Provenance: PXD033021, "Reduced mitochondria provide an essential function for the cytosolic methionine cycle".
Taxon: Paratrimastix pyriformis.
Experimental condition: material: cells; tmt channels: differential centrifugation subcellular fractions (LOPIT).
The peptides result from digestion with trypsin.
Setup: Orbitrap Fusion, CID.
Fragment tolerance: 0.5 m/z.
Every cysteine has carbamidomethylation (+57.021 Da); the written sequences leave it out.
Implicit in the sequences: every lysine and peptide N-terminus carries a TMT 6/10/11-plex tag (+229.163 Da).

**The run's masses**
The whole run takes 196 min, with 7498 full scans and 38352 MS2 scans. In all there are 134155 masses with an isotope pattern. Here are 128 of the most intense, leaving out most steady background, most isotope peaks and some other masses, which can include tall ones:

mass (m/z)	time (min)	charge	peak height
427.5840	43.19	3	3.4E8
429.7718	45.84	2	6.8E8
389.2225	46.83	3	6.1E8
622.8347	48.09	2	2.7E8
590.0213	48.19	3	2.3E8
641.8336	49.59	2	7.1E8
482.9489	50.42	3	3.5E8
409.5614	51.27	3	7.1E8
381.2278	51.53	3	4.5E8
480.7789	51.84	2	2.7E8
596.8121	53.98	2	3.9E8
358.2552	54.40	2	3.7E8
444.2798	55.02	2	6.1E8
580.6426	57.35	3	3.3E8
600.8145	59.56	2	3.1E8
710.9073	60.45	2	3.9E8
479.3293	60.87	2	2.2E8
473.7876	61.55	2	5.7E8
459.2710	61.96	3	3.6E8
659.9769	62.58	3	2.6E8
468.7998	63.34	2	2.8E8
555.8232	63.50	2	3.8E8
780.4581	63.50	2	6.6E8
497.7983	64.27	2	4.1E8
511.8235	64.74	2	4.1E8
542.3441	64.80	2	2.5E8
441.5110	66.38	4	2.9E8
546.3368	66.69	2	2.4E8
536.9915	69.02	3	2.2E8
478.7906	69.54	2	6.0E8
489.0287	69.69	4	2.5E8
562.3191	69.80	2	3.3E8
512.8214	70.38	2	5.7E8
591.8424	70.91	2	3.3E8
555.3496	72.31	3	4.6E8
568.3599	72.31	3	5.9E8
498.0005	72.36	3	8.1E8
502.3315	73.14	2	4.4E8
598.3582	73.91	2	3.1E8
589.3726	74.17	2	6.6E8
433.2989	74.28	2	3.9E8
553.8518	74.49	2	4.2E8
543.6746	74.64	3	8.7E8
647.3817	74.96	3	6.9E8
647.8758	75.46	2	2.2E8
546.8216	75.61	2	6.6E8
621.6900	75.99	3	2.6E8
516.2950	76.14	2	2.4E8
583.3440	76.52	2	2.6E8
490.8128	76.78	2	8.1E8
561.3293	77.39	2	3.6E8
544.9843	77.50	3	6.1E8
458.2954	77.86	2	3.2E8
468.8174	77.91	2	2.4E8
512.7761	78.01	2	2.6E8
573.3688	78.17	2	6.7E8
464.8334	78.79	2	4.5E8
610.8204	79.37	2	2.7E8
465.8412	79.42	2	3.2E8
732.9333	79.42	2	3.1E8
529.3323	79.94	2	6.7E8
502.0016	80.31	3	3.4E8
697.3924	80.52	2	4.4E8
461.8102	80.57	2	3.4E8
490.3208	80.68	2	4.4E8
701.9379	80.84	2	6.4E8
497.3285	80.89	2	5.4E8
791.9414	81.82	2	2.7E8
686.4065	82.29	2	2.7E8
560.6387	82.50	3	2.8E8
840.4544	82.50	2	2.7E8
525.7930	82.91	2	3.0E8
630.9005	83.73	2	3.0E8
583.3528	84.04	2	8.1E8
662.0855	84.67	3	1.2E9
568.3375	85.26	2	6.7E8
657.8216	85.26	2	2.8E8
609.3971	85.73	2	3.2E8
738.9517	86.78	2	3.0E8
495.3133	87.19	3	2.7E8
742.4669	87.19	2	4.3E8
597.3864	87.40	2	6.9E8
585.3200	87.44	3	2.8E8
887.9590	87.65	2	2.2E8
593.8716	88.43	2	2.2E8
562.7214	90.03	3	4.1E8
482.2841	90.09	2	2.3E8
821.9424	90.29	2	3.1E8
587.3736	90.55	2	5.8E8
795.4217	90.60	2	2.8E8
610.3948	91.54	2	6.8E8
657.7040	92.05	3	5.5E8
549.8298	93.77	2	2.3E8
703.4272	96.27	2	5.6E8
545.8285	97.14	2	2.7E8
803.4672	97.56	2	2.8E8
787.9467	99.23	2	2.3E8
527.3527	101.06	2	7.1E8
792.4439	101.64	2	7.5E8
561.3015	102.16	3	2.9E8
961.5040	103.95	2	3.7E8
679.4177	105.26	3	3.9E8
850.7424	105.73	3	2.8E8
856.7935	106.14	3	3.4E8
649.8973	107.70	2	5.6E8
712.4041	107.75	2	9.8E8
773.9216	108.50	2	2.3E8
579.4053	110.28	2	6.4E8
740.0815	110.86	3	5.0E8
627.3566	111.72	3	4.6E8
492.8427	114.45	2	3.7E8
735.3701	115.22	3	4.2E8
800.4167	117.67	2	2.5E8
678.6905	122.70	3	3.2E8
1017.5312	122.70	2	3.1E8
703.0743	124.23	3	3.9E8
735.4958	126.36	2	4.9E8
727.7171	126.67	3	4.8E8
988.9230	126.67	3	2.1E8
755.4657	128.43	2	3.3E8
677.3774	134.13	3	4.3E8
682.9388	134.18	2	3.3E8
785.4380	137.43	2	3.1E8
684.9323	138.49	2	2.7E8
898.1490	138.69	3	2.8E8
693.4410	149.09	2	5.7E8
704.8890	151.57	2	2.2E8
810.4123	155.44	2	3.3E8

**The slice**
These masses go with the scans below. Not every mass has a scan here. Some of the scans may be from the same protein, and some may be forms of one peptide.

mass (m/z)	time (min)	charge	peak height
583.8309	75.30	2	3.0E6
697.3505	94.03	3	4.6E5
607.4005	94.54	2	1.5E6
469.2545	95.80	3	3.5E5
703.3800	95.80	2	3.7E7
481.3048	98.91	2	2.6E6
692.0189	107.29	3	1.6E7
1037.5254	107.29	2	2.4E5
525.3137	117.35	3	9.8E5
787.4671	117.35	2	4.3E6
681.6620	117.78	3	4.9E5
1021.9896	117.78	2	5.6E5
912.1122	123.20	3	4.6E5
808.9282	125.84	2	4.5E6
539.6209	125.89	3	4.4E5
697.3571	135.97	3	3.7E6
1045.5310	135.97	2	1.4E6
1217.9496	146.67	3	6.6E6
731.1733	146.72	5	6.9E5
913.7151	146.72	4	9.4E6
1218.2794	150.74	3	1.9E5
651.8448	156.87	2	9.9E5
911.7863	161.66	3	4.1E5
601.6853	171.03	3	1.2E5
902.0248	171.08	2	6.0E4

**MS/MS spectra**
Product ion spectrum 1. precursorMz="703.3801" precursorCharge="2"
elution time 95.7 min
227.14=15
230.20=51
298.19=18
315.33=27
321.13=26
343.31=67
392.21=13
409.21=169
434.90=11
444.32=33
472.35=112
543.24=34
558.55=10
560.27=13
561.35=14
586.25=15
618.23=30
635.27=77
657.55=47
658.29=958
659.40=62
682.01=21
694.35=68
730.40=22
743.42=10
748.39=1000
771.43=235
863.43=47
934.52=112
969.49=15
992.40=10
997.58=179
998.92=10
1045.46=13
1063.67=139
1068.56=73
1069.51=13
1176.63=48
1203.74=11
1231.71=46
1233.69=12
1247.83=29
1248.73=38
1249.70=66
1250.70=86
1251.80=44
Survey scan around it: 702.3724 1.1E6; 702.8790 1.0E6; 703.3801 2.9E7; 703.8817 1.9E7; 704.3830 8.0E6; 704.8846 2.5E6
Peak labels:
m/z 409.21: y3
m/z 635.27: y5
m/z 748.39: y6
m/z 863.43: y7
m/z 934.52: y8
m/z 1063.67: y9
m/z 343.31: b1
m/z 472.35: b2
m/z 543.24: b3
m/z 658.29: b4
m/z 771.43: b5
m/z 997.58: b7
m/z 1068.56: b8
m/z 1231.71: b9
m/z 321.13: y2-NH3
m/z 618.23: y5-NH3
m/z 730.40: y6-H2O
m/z 1045.46: y9-H2O
m/z 315.33: a1
m/z 444.32: a2
m/z 694.35: p-H2O^2
m/z 659.40: b4 13C
m/z 1069.51: b8 13C
What it could be:
1) LEADLPEAYR 99%

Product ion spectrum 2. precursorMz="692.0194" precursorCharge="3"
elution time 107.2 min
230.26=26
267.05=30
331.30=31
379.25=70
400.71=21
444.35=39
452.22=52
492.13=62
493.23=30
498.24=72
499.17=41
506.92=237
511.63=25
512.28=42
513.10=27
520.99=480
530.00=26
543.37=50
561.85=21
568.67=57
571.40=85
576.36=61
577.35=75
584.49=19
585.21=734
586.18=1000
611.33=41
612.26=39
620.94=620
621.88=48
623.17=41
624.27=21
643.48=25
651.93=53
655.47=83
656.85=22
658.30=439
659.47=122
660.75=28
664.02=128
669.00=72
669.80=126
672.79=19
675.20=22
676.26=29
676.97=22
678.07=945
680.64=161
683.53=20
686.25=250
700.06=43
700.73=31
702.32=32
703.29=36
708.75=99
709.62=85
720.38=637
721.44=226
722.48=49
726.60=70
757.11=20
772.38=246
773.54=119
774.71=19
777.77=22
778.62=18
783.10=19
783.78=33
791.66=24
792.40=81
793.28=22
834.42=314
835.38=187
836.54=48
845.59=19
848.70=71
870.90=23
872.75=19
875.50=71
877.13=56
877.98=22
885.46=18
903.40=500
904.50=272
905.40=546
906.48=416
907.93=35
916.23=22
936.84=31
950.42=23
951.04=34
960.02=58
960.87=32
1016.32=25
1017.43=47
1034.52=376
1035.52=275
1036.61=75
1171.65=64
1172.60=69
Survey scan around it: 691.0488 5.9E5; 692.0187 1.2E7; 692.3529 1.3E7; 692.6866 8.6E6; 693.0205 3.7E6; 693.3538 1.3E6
Peak labels:
m/z 379.25: y3
m/z 720.38: y6
m/z 834.42: y7
m/z 905.40: y8
m/z 1034.52: y9
m/z 1171.65: y10
m/z 586.18: y10^2
m/z 651.93: y11^2
m/z 708.75: y12^2
m/z 331.30: b1
m/z 444.35: b2
m/z 543.37: b3
m/z 658.30: b4
m/z 772.38: b5
m/z 903.40: b6
m/z 520.99: b7^2
m/z 585.21: b8^2
m/z 620.94: b9^2
m/z 678.07: b10^2
m/z 950.42: b15^2
m/z 702.32: y6-H2O
m/z 703.29: y6-NH3
m/z 686.25: p-H2O^3
m/z 659.47: b4 13C
m/z 721.44: y6 13C
m/z 773.54: b5 13C
m/z 835.38: y7 13C
m/z 904.50: b6 13C
m/z 1035.52: y9 13C
What it could be:
1) TLVDNMHEANPMLGFR 99%

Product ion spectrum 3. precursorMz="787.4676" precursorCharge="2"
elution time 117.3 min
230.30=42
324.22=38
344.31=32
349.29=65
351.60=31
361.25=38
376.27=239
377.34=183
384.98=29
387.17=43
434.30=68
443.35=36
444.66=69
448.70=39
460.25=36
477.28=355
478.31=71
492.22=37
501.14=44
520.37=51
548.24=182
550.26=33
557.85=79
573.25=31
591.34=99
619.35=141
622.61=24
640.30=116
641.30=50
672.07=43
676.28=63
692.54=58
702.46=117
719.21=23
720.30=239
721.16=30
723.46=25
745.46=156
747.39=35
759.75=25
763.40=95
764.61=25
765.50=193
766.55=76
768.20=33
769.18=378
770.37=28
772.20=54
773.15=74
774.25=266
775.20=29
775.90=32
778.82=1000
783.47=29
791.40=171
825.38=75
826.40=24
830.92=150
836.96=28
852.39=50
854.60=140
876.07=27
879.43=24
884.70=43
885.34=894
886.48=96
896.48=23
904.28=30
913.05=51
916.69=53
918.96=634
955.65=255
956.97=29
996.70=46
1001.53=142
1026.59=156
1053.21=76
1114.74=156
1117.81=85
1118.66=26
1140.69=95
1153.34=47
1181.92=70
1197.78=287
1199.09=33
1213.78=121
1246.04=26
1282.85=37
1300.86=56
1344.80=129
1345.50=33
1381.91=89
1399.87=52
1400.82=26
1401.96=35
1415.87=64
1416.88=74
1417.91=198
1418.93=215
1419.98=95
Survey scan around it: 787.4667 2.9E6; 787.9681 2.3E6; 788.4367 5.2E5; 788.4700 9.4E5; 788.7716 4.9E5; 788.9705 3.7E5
Peak labels:
m/z 361.25: y3
m/z 460.25: y4
m/z 783.47: y7
m/z 854.60: y8
m/z 955.65: y9
m/z 1026.59: y10
m/z 1140.69: y11
m/z 1197.78: y12
m/z 434.30: b2
m/z 548.24: b3
m/z 619.35: b4
m/z 720.30: b5
m/z 791.40: b6
m/z 1001.53: b8
m/z 1114.74: b9
m/z 1213.78: b10
m/z 1300.86: b11
m/z 1399.87: b12
m/z 443.35: y4-NH3
m/z 765.50: y7-H2O
m/z 702.46: b5-H2O
m/z 1282.85: b11-H2O
m/z 1381.91: b12-H2O
m/z 349.29: a1
m/z 520.37: a3
m/z 591.34: a4
m/z 692.54: a5
m/z 763.40: a6
m/z 778.82: p-H2O^2
m/z 721.16: b5 13C
m/z 1400.82: b12 13C
What it could be:
1) FGNATAPLLVSVR 99%

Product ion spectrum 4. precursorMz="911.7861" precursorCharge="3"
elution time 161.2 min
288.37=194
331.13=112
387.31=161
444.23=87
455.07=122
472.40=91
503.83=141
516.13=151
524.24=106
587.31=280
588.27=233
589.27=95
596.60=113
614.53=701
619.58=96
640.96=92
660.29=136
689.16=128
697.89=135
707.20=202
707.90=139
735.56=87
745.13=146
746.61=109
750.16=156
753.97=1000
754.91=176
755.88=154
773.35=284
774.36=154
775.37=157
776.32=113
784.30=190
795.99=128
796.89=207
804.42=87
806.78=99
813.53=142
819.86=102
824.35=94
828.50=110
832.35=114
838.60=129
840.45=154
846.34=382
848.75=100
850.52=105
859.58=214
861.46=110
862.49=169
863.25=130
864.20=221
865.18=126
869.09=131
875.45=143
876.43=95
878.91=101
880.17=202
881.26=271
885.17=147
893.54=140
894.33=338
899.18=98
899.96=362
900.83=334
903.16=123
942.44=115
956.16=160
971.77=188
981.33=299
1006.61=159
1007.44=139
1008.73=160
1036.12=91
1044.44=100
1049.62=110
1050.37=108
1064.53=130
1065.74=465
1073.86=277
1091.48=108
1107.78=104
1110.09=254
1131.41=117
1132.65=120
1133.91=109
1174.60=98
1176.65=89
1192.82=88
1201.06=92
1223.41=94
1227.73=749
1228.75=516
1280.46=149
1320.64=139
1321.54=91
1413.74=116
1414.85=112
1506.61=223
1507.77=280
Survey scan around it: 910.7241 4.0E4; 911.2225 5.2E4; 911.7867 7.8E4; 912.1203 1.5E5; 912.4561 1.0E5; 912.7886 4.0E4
Peak labels:
m/z 387.31: y3
m/z 516.13: y4
m/z 587.31: y5
m/z 773.35: y6
m/z 1227.73: y10
m/z 614.53: y10^2
m/z 1413.74: y11
m/z 1044.44: y17^2
m/z 331.13: b1
m/z 444.23: b2
m/z 775.37: b5
m/z 846.34: b6
m/z 1320.64: b10
m/z 1506.61: b11
m/z 753.97: b11^2
m/z 1073.86: b16^2
m/z 828.50: b6-H2O
m/z 774.36: y6 13C
m/z 1228.75: y10 13C
m/z 1321.54: b10 13C
m/z 1414.85: y11 13C
What it could be:
1) TITTEACGEQWPEDLWAEVLR 99%

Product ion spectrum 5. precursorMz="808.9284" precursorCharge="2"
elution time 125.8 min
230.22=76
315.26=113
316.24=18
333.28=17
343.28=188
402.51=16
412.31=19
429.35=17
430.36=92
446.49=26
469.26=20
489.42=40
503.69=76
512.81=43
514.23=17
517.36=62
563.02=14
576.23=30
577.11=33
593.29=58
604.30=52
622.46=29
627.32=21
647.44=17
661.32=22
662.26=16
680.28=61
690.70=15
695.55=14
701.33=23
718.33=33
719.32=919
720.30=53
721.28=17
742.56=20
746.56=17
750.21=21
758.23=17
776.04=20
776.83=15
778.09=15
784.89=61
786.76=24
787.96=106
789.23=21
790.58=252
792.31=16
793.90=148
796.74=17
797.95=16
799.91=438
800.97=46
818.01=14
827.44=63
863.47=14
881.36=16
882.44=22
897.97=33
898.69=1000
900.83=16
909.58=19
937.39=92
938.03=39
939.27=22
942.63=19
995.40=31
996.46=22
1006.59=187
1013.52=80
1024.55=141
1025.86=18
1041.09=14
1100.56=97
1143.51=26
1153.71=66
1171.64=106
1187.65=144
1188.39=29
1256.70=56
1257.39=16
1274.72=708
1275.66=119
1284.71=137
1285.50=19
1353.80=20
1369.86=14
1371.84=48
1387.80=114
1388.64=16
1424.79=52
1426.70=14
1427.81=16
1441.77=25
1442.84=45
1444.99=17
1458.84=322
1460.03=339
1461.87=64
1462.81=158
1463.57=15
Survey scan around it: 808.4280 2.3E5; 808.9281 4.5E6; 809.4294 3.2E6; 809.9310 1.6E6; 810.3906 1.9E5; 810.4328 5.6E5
Peak labels:
m/z 333.28: y3
m/z 593.29: y5
m/z 680.28: y6
m/z 827.44: y7
m/z 898.69: y8
m/z 1013.52: y9
m/z 1100.56: y10
m/z 1187.65: y11
m/z 1274.72: y12
m/z 343.28: b1
m/z 430.36: b2
m/z 517.36: b3
m/z 604.30: b4
m/z 719.32: b5
m/z 790.58: b6
m/z 937.39: b7
m/z 1024.55: b8
m/z 1171.64: b9
m/z 1284.71: b10
m/z 1371.84: b11
m/z 1442.84: b12
m/z 701.33: b5-H2O
m/z 1006.59: b8-H2O
m/z 1153.71: b9-H2O
m/z 1424.79: b12-H2O
m/z 489.42: a3
m/z 315.26: a1 or y3-H2O
m/z 799.91: p-H2O^2
m/z 720.30: b5 13C
m/z 1275.66: y12 13C
What it could be:
1) ISSSDAFSFLSAR 99%

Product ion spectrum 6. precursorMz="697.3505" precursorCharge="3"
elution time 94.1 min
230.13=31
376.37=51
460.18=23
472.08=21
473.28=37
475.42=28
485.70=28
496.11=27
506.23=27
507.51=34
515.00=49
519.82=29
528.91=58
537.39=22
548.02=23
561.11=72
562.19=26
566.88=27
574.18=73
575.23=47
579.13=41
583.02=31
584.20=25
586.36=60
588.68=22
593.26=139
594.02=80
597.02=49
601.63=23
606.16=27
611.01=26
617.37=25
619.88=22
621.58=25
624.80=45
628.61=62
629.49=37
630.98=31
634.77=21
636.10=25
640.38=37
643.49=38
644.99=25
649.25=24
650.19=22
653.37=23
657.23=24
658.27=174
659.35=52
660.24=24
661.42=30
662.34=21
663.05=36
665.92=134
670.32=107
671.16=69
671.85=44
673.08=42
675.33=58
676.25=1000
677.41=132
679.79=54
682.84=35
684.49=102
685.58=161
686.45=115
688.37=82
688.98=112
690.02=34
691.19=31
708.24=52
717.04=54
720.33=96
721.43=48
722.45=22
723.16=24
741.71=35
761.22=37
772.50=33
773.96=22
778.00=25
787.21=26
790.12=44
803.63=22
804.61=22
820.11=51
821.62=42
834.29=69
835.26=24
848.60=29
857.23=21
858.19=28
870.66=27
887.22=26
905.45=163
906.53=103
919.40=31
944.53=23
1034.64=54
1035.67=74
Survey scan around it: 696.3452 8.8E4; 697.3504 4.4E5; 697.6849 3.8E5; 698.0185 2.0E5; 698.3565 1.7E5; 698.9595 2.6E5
Relative to scan 2, the neutral mass is about 15.99 Da heavier. Shared peaks include scan 2's b4, b5, y6, y7 and y8. Shifted by that mass, divided by the ion's charge: that scan's b6 to 919.40, b8^2 to 593.26, b10^2 to 685.58.
Peak labels:
m/z 720.33: y6
m/z 834.29: y7
m/z 905.45: y8
m/z 658.27: b4
m/z 772.50: b5
m/z 919.40: b6
m/z 593.26: b8^2
m/z 685.58: b10^2
m/z 659.35: b4 13C
m/z 721.43: y6 13C
m/z 835.26: y7 13C
m/z 906.53: y8 13C
What it could be:
1) TLVDNM[+15.9949]HEANPMLGFR 99%

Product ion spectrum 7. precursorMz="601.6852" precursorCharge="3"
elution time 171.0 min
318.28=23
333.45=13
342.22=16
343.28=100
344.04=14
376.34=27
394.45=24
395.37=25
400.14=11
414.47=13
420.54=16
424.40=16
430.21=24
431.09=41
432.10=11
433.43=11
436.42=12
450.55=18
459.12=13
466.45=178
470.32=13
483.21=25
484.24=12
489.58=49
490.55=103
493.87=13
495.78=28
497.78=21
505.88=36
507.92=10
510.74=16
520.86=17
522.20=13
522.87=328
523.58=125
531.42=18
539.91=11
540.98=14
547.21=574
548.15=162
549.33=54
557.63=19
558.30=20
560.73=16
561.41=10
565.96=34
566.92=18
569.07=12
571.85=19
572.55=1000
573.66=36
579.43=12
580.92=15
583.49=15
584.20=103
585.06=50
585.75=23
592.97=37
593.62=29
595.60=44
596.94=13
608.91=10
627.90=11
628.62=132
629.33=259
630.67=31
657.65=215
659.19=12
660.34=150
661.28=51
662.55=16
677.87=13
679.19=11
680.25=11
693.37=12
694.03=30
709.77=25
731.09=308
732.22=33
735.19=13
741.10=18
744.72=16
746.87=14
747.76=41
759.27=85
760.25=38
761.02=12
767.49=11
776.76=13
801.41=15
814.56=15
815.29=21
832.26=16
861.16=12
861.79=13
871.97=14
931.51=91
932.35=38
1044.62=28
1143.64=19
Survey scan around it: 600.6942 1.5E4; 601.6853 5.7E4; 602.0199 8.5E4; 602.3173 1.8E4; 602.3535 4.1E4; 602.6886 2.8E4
Peak labels:
m/z 343.28: y3
m/z 547.21: y5
m/z 660.34: y6
m/z 759.27: y7
m/z 931.51: b7
m/z 466.45: b7^2
m/z 1044.62: b8
m/z 522.87: b8^2
m/z 572.55: b9^2
m/z 629.33: b10^2
m/z 657.65: b11^2
m/z 731.09: b12^2
m/z 430.21: b2-H2O
m/z 548.15: y5 13C
m/z 661.28: y6 13C
m/z 760.25: y7 13C
m/z 932.35: b7 13C
What it could be:
1) AFLADLALVLGM[+15.9949]PAR 99%

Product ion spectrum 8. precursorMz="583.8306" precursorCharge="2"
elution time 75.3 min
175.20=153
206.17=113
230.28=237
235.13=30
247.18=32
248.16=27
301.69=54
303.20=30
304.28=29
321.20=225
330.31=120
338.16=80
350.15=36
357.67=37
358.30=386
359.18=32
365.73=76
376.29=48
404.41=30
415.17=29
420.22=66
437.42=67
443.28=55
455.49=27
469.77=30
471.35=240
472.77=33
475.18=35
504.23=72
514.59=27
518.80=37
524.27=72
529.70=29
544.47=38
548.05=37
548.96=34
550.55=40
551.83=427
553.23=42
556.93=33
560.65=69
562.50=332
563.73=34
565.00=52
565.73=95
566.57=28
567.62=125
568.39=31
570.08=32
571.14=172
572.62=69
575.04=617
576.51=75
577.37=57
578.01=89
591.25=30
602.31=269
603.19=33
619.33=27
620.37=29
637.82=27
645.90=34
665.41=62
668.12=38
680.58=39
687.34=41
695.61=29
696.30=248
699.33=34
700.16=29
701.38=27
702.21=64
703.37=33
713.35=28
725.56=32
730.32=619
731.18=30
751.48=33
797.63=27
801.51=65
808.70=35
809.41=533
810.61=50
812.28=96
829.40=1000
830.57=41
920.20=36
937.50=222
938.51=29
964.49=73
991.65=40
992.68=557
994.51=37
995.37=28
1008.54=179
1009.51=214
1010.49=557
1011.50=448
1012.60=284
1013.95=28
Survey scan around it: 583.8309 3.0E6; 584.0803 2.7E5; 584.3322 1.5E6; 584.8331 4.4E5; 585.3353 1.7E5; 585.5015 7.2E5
Peak labels:
m/z 175.20: y1
m/z 338.16: y2
m/z 696.30: y5
m/z 809.41: y6
m/z 358.30: b1
m/z 471.35: b2
m/z 602.31: b3
m/z 730.32: b4
m/z 829.40: b5
m/z 992.68: b6
m/z 321.20: y2-NH3
m/z 420.22: y3-NH3
m/z 713.35: b4-NH3
m/z 330.31: a1
m/z 443.28: a2
m/z 575.04: p-H2O^2
m/z 359.18: b1 13C
m/z 603.19: b3 13C
m/z 731.18: b4 13C
m/z 830.57: b5 13C
What it could be:
1) QLMQVYR 99%

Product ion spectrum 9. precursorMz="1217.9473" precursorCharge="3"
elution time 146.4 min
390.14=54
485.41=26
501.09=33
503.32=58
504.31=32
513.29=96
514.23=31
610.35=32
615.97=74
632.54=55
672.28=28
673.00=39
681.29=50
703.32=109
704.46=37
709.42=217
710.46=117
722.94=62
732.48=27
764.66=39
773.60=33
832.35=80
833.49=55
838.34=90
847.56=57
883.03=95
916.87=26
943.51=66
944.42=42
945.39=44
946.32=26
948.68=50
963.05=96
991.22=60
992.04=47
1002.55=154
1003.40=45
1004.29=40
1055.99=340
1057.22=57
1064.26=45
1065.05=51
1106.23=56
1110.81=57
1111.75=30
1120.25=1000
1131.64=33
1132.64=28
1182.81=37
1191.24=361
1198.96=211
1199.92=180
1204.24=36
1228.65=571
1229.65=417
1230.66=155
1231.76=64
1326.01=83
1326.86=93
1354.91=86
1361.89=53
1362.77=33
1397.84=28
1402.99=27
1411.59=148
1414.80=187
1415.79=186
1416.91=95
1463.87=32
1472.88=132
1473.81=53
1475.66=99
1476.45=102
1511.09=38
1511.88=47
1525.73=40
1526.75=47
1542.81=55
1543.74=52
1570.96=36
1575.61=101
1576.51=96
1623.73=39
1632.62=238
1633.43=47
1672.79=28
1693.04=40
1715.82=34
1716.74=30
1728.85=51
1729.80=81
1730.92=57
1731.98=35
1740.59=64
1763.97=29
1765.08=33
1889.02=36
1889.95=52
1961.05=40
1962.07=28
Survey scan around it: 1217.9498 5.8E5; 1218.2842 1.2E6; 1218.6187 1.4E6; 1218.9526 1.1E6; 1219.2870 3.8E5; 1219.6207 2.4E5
Peak labels:
m/z 390.14: y3
m/z 503.32: y4
m/z 703.32: y6
m/z 832.35: y7
m/z 1002.55: y9
m/z 1131.64: y10
m/z 1228.65: y11
m/z 1542.81: y13
m/z 1728.85: y15
m/z 1326.86: y23^2
m/z 513.29: b3
m/z 610.35: b4
m/z 709.42: b5
m/z 943.51: b7
m/z 1361.89: b11
m/z 1693.04: b14
m/z 1763.97: b15
m/z 991.22: b17^2
m/z 1055.99: b18^2
m/z 1326.01: b22^2
m/z 1475.66: b25^2
m/z 1575.61: b27^2
m/z 1525.73: y13-NH3
m/z 1414.80: y12 or y25-H2O^2
m/z 514.23: b3 13C
m/z 704.46: y6 13C
m/z 710.46: b5 13C
m/z 833.49: y7 13C
m/z 944.42: b7 13C
m/z 1003.40: y9 13C
m/z 1132.64: y10 13C
m/z 1229.65: y11 13C
m/z 1362.77: b11 13C
m/z 1526.75: y13-NH3 13C
m/z 1543.74: y13 13C
m/z 1765.08: b15 13C
What it could be:
1) IGLPVPHGFTITTEACGEQWPEGLEAEISQR 99%

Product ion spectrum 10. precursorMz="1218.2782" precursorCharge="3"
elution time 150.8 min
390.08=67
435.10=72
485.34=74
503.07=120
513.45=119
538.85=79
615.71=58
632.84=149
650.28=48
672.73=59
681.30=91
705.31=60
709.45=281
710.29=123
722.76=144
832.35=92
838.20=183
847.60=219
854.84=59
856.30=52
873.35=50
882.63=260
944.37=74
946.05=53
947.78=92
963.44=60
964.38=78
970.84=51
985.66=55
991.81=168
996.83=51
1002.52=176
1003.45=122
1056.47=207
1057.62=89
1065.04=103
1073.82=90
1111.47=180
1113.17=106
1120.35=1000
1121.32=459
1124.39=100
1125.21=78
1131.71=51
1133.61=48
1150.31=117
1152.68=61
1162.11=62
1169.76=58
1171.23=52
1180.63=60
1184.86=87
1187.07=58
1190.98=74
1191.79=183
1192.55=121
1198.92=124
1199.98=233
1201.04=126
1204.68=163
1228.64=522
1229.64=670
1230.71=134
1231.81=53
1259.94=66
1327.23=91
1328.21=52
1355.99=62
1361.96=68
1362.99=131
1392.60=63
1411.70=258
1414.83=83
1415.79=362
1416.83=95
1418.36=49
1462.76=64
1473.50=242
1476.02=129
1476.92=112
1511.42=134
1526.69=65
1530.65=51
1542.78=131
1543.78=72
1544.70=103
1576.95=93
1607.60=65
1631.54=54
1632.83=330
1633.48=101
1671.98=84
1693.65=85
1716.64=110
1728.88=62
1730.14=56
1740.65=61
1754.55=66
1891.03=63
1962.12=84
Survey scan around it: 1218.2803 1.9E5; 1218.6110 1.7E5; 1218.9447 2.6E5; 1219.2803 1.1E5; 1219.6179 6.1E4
Peak labels: none made
What it could be: none found

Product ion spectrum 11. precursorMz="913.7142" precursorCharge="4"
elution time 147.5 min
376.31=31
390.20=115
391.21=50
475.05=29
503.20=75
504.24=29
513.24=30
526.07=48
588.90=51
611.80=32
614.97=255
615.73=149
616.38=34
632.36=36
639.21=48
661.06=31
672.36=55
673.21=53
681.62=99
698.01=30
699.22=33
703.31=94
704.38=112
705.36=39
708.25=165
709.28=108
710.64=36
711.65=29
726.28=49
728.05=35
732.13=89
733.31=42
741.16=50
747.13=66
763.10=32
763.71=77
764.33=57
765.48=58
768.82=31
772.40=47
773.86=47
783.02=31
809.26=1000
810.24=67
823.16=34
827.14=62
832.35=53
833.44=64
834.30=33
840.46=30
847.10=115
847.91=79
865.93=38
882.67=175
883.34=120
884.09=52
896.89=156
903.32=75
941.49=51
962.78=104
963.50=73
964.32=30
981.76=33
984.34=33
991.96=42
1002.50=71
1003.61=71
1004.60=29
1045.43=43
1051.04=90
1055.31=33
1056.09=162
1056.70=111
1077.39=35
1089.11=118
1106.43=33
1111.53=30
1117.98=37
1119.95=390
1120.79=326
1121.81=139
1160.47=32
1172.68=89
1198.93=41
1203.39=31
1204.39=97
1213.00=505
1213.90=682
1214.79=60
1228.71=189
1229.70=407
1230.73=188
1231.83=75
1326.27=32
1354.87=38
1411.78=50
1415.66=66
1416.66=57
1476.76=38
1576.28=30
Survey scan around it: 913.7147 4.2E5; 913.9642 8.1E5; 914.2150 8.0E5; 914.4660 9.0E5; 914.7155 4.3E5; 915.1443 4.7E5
Same neutral mass as scan 9, in a different charge state. Recurring here: scan 9's b3, y3, y4, y6, y7, y9 and y11.
Peak labels:
m/z 390.20: y3
m/z 503.20: y4
m/z 632.36: y5
m/z 703.31: y6
m/z 832.35: y7
m/z 1002.50: y9
m/z 1228.71: y11
m/z 614.97: y11^2
m/z 708.25: y12^2
m/z 513.24: b3
m/z 681.62: b11^2
m/z 732.13: b12^2
m/z 847.10: b14^2
m/z 882.67: b15^2
m/z 962.78: b16^2
m/z 1119.95: b19^2
m/z 1213.00: b20^2
m/z 504.24: y4 13C
What it could be:
1) IGLPVPHGFTITTEACGEQWPEGLEAEISQR 99%

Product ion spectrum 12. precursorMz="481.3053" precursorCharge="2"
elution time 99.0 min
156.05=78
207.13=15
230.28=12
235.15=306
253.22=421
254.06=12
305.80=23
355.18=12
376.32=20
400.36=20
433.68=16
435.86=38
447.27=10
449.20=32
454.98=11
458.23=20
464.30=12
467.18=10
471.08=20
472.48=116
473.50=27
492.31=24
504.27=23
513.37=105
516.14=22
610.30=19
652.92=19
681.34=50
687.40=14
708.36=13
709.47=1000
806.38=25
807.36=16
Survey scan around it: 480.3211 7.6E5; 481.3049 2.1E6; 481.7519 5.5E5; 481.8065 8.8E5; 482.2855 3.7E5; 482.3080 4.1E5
Peak labels:
m/z 156.05: y1
m/z 253.22: y2
m/z 449.20: y4
m/z 513.37: b3
m/z 709.47: b5
m/z 806.38: b6
m/z 235.15: y2-H2O
m/z 681.34: a5
m/z 472.48: p-H2O^2
m/z 807.36: b6 13C
What it could be:
1) LGLPVPH 50%
2) IGLPVPH 50%
Leucine and isoleucine cannot be told apart here.

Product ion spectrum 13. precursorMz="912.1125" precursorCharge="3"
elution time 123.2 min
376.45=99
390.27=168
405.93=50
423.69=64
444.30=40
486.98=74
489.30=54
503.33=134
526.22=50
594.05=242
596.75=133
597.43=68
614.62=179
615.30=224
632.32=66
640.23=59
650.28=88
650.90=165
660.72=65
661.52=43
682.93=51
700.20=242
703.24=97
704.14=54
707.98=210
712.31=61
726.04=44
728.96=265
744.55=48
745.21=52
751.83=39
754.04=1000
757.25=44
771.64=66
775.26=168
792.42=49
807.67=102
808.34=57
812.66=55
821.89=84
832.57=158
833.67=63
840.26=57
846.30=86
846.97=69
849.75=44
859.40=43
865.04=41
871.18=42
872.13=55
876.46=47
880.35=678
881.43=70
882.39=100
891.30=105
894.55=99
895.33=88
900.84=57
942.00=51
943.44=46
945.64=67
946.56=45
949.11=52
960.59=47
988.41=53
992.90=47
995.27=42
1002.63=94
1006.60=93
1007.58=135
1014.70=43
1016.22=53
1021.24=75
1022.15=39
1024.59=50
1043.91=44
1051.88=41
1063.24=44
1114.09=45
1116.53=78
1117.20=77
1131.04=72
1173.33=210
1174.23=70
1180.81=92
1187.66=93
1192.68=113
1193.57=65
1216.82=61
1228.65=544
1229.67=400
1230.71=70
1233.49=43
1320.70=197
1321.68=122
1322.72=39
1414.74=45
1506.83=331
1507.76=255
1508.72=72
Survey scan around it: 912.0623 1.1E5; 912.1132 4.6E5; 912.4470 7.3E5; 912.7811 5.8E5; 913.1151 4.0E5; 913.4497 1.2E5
Compared with scan 9, this peptide measures about 917.50 Da lighter. Shared peaks include scan 9's y3, y4, y7, y9 and y11. Moved by the same mass, divided by the ion's charge: scan 9's b11 to 444.30 (b2 here), b27^2 to 1116.53 (b18^2 here).
Peak labels:
m/z 390.27: y3
m/z 503.33: y4
m/z 632.32: y5
m/z 832.57: y7
m/z 945.64: y8
m/z 1002.63: y9
m/z 1228.65: y11
m/z 1414.74: y12
m/z 707.98: y12^2
m/z 865.04: y15^2
m/z 444.30: b2
m/z 1006.60: b7
m/z 1192.68: b9
m/z 1320.70: b10
m/z 1506.83: b11
m/z 754.04: b11^2
m/z 1116.53: b18^2
m/z 1173.33: b19^2
m/z 1007.58: b16-H2O^2
m/z 615.30: y11^2 or y5-NH3
m/z 833.67: y7 13C
m/z 946.56: y8 13C
m/z 1229.67: y11 13C
m/z 1321.68: b10 13C
m/z 1507.76: b11 13C
What it could be:
1) TITTEACGEQWPEGLEAEISQR 99%

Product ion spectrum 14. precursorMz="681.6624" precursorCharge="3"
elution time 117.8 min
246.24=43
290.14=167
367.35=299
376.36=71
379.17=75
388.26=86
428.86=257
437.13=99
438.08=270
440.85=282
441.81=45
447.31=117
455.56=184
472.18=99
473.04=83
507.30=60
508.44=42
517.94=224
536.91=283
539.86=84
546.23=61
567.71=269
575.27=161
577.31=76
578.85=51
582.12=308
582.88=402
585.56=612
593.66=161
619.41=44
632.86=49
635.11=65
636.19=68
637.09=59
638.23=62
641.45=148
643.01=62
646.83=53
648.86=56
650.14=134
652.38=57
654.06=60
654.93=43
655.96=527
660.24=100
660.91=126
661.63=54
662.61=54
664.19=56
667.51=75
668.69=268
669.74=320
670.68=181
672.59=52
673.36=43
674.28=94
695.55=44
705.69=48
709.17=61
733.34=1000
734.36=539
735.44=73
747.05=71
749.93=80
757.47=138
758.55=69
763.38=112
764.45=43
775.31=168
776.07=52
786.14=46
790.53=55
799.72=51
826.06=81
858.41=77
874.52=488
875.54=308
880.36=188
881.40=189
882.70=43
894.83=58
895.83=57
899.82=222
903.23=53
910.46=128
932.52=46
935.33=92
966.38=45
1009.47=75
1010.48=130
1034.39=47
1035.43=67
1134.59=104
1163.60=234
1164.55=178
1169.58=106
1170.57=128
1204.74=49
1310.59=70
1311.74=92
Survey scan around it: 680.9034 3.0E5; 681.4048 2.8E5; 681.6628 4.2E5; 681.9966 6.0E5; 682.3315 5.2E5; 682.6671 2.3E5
Peak labels:
m/z 246.24: y2
m/z 507.30: y4
m/z 636.19: y5
m/z 733.34: y6
m/z 367.35: y6^2
m/z 880.36: y7
m/z 440.85: y7^2
m/z 1009.47: y8
m/z 1169.58: y9
m/z 585.56: y9^2
m/z 749.93: y12^2
m/z 674.28: b4
m/z 775.31: b5
m/z 874.52: b6
m/z 1034.39: b7
m/z 517.94: b7^2
m/z 1163.60: b8
m/z 582.12: b8^2
m/z 1310.59: b9
m/z 655.96: b9^2
m/z 826.06: b12^2
m/z 899.82: b13^2
m/z 935.33: b14^2
m/z 757.47: b5-H2O
m/z 734.36: y6 13C
m/z 758.55: b5-H2O 13C
m/z 875.54: b6 13C
m/z 1164.55: b8 13C
What it could be:
1) SLDETVCEFPENFAR 99%

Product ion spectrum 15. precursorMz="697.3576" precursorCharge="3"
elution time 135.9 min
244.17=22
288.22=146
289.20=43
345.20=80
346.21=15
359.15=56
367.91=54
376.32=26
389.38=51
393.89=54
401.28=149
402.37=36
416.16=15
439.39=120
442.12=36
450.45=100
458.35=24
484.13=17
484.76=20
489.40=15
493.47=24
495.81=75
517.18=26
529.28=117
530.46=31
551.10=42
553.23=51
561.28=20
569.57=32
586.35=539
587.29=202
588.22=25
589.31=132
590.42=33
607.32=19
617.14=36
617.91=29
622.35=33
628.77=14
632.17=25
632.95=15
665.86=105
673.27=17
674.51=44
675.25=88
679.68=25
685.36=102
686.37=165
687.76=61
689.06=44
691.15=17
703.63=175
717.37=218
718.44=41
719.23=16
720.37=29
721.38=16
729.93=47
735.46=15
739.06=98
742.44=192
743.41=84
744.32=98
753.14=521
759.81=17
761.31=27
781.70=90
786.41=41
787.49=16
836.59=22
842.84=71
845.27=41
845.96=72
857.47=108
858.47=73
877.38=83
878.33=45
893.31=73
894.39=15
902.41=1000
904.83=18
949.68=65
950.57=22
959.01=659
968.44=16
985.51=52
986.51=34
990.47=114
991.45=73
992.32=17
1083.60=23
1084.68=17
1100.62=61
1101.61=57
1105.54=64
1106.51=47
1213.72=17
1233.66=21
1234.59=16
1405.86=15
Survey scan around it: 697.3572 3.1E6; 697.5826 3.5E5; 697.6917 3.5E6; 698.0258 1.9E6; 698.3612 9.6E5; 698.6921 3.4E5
Peak labels:
m/z 288.22: y2
m/z 401.28: y3
m/z 529.28: y4
m/z 586.35: y5
m/z 685.36: y6
m/z 742.44: y7
m/z 857.47: y8
m/z 985.51: y9
m/z 493.47: y9^2
m/z 1100.62: y10
m/z 1213.72: y11
m/z 345.20: b1
m/z 589.31: b3
m/z 717.37: b4
m/z 877.38: b5
m/z 439.39: b5^2
m/z 990.47: b6
m/z 1105.54: b7
m/z 1233.66: b8
m/z 675.25: b9^2
m/z 703.63: b10^2
m/z 753.14: b11^2
m/z 781.70: b12^2
m/z 902.41: b14^2
m/z 665.86: b9-H2O^2
m/z 561.28: a3
m/z 744.32: b11-H2O^2 or b11-NH3^2
m/z 402.37: y3 13C
m/z 530.46: y4 13C
m/z 587.29: y5 13C
m/z 590.42: b3 13C
m/z 718.44: b4 13C
m/z 743.41: y7 13C
m/z 858.47: y8 13C
m/z 878.33: b5 13C
m/z 986.51: y9 13C
m/z 991.45: b6 13C
m/z 1106.51: b7 13C
m/z 1234.59: b8 13C
What it could be:
1) DPFQCLDQDGVGQLIR 99%

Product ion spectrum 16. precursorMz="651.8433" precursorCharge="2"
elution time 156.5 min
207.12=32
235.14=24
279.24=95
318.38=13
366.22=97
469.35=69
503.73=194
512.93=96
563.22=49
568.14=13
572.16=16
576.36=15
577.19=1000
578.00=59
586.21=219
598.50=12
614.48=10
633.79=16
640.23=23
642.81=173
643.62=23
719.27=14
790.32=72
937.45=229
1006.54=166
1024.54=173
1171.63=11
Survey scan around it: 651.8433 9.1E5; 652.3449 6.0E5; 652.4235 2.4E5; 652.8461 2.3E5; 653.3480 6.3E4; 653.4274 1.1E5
Against scan 5, this peptide measures about 314.17 Da lighter. Recurring here: that scan's b5, b6, b7, b8 and b9. Moved by the same mass: scan 5's y5 to 279.24 (y2 here), y6 to 366.22 (y3 here).
Peak labels:
m/z 279.24: y2
m/z 366.22: y3
m/z 719.27: b5
m/z 790.32: b6
m/z 937.45: b7
m/z 1024.54: b8
m/z 1171.63: b9
m/z 586.21: b4-H2O
m/z 1006.54: b8-H2O
m/z 512.93: y4 or b8^2
m/z 642.81: p-H2O^2
What it could be:
1) ISSSDAFSFL 99%

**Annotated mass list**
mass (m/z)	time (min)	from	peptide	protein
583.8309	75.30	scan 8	QLMQVYR	a variant or close relative of PPDK
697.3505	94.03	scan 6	TLVDNM[+15.9949]HEANPMLGFR	a variant or close relative of PPDK
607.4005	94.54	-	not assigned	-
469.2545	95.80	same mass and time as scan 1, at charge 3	LEADLPEAYR	a variant or close relative of PPDK
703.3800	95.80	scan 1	LEADLPEAYR	a variant or close relative of PPDK
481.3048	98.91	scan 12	LGLPVPH (I or L uncertain)	PPDK
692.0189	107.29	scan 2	TLVDNMHEANPMLGFR	a variant or close relative of PPDK
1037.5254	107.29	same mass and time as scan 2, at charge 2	TLVDNMHEANPMLGFR	a variant or close relative of PPDK
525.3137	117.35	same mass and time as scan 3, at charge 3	FGNATAPLLVSVR	a variant or close relative of PPDK
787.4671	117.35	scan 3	FGNATAPLLVSVR	a variant or close relative of PPDK
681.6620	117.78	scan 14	SLDETVCEFPENFAR	Uncharacterized protein (A0ABQ8US25)
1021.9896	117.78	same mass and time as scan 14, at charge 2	SLDETVCEFPENFAR	Uncharacterized protein (A0ABQ8US25)
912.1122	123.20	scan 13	TITTEACGEQWPEGLEAEISQR	PPDK
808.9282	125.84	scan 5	ISSSDAFSFLSAR	Uncharacterized protein (A0ABQ8US25)
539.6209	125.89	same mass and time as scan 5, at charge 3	ISSSDAFSFLSAR	Uncharacterized protein (A0ABQ8US25)
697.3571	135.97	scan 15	DPFQCLDQDGVGQLIR	a variant or close relative of PPDK
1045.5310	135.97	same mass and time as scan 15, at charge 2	DPFQCLDQDGVGQLIR	a variant or close relative of PPDK
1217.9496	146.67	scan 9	IGLPVPHGFTITTEACGEQWPEGLEAEISQR	PPDK
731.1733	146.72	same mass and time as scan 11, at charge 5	IGLPVPHGFTITTEACGEQWPEGLEAEISQR	PPDK
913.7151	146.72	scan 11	IGLPVPHGFTITTEACGEQWPEGLEAEISQR	PPDK
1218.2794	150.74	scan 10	not assigned	-
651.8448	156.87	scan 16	ISSSDAFSFL	Uncharacterized protein (A0ABQ8US25)
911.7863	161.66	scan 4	TITTEACGEQWPEDLWAEVLR	a variant or close relative of PPDK
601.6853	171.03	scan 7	AFLADLALVLGM[+15.9949]PAR	Uncharacterized protein (A0ABQ8US25)
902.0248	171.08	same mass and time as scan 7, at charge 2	AFLADLALVLGM[+15.9949]PAR	Uncharacterized protein (A0ABQ8US25)

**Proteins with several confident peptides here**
- Scans 1, 2, 3, 4, 6, 8, 9, 11, 12, 13 and 15: 9 peptides of Pyruvate, phosphate dikinase (PPDK, A0SNX6) or of its close relatives.
- Scans 5, 7, 14 and 16: 4 peptides of Uncharacterized protein (PAPYR_1637, A0ABQ8US25). These scans cover residues 34-46, 91-105 and 159-173 of its 333 residues.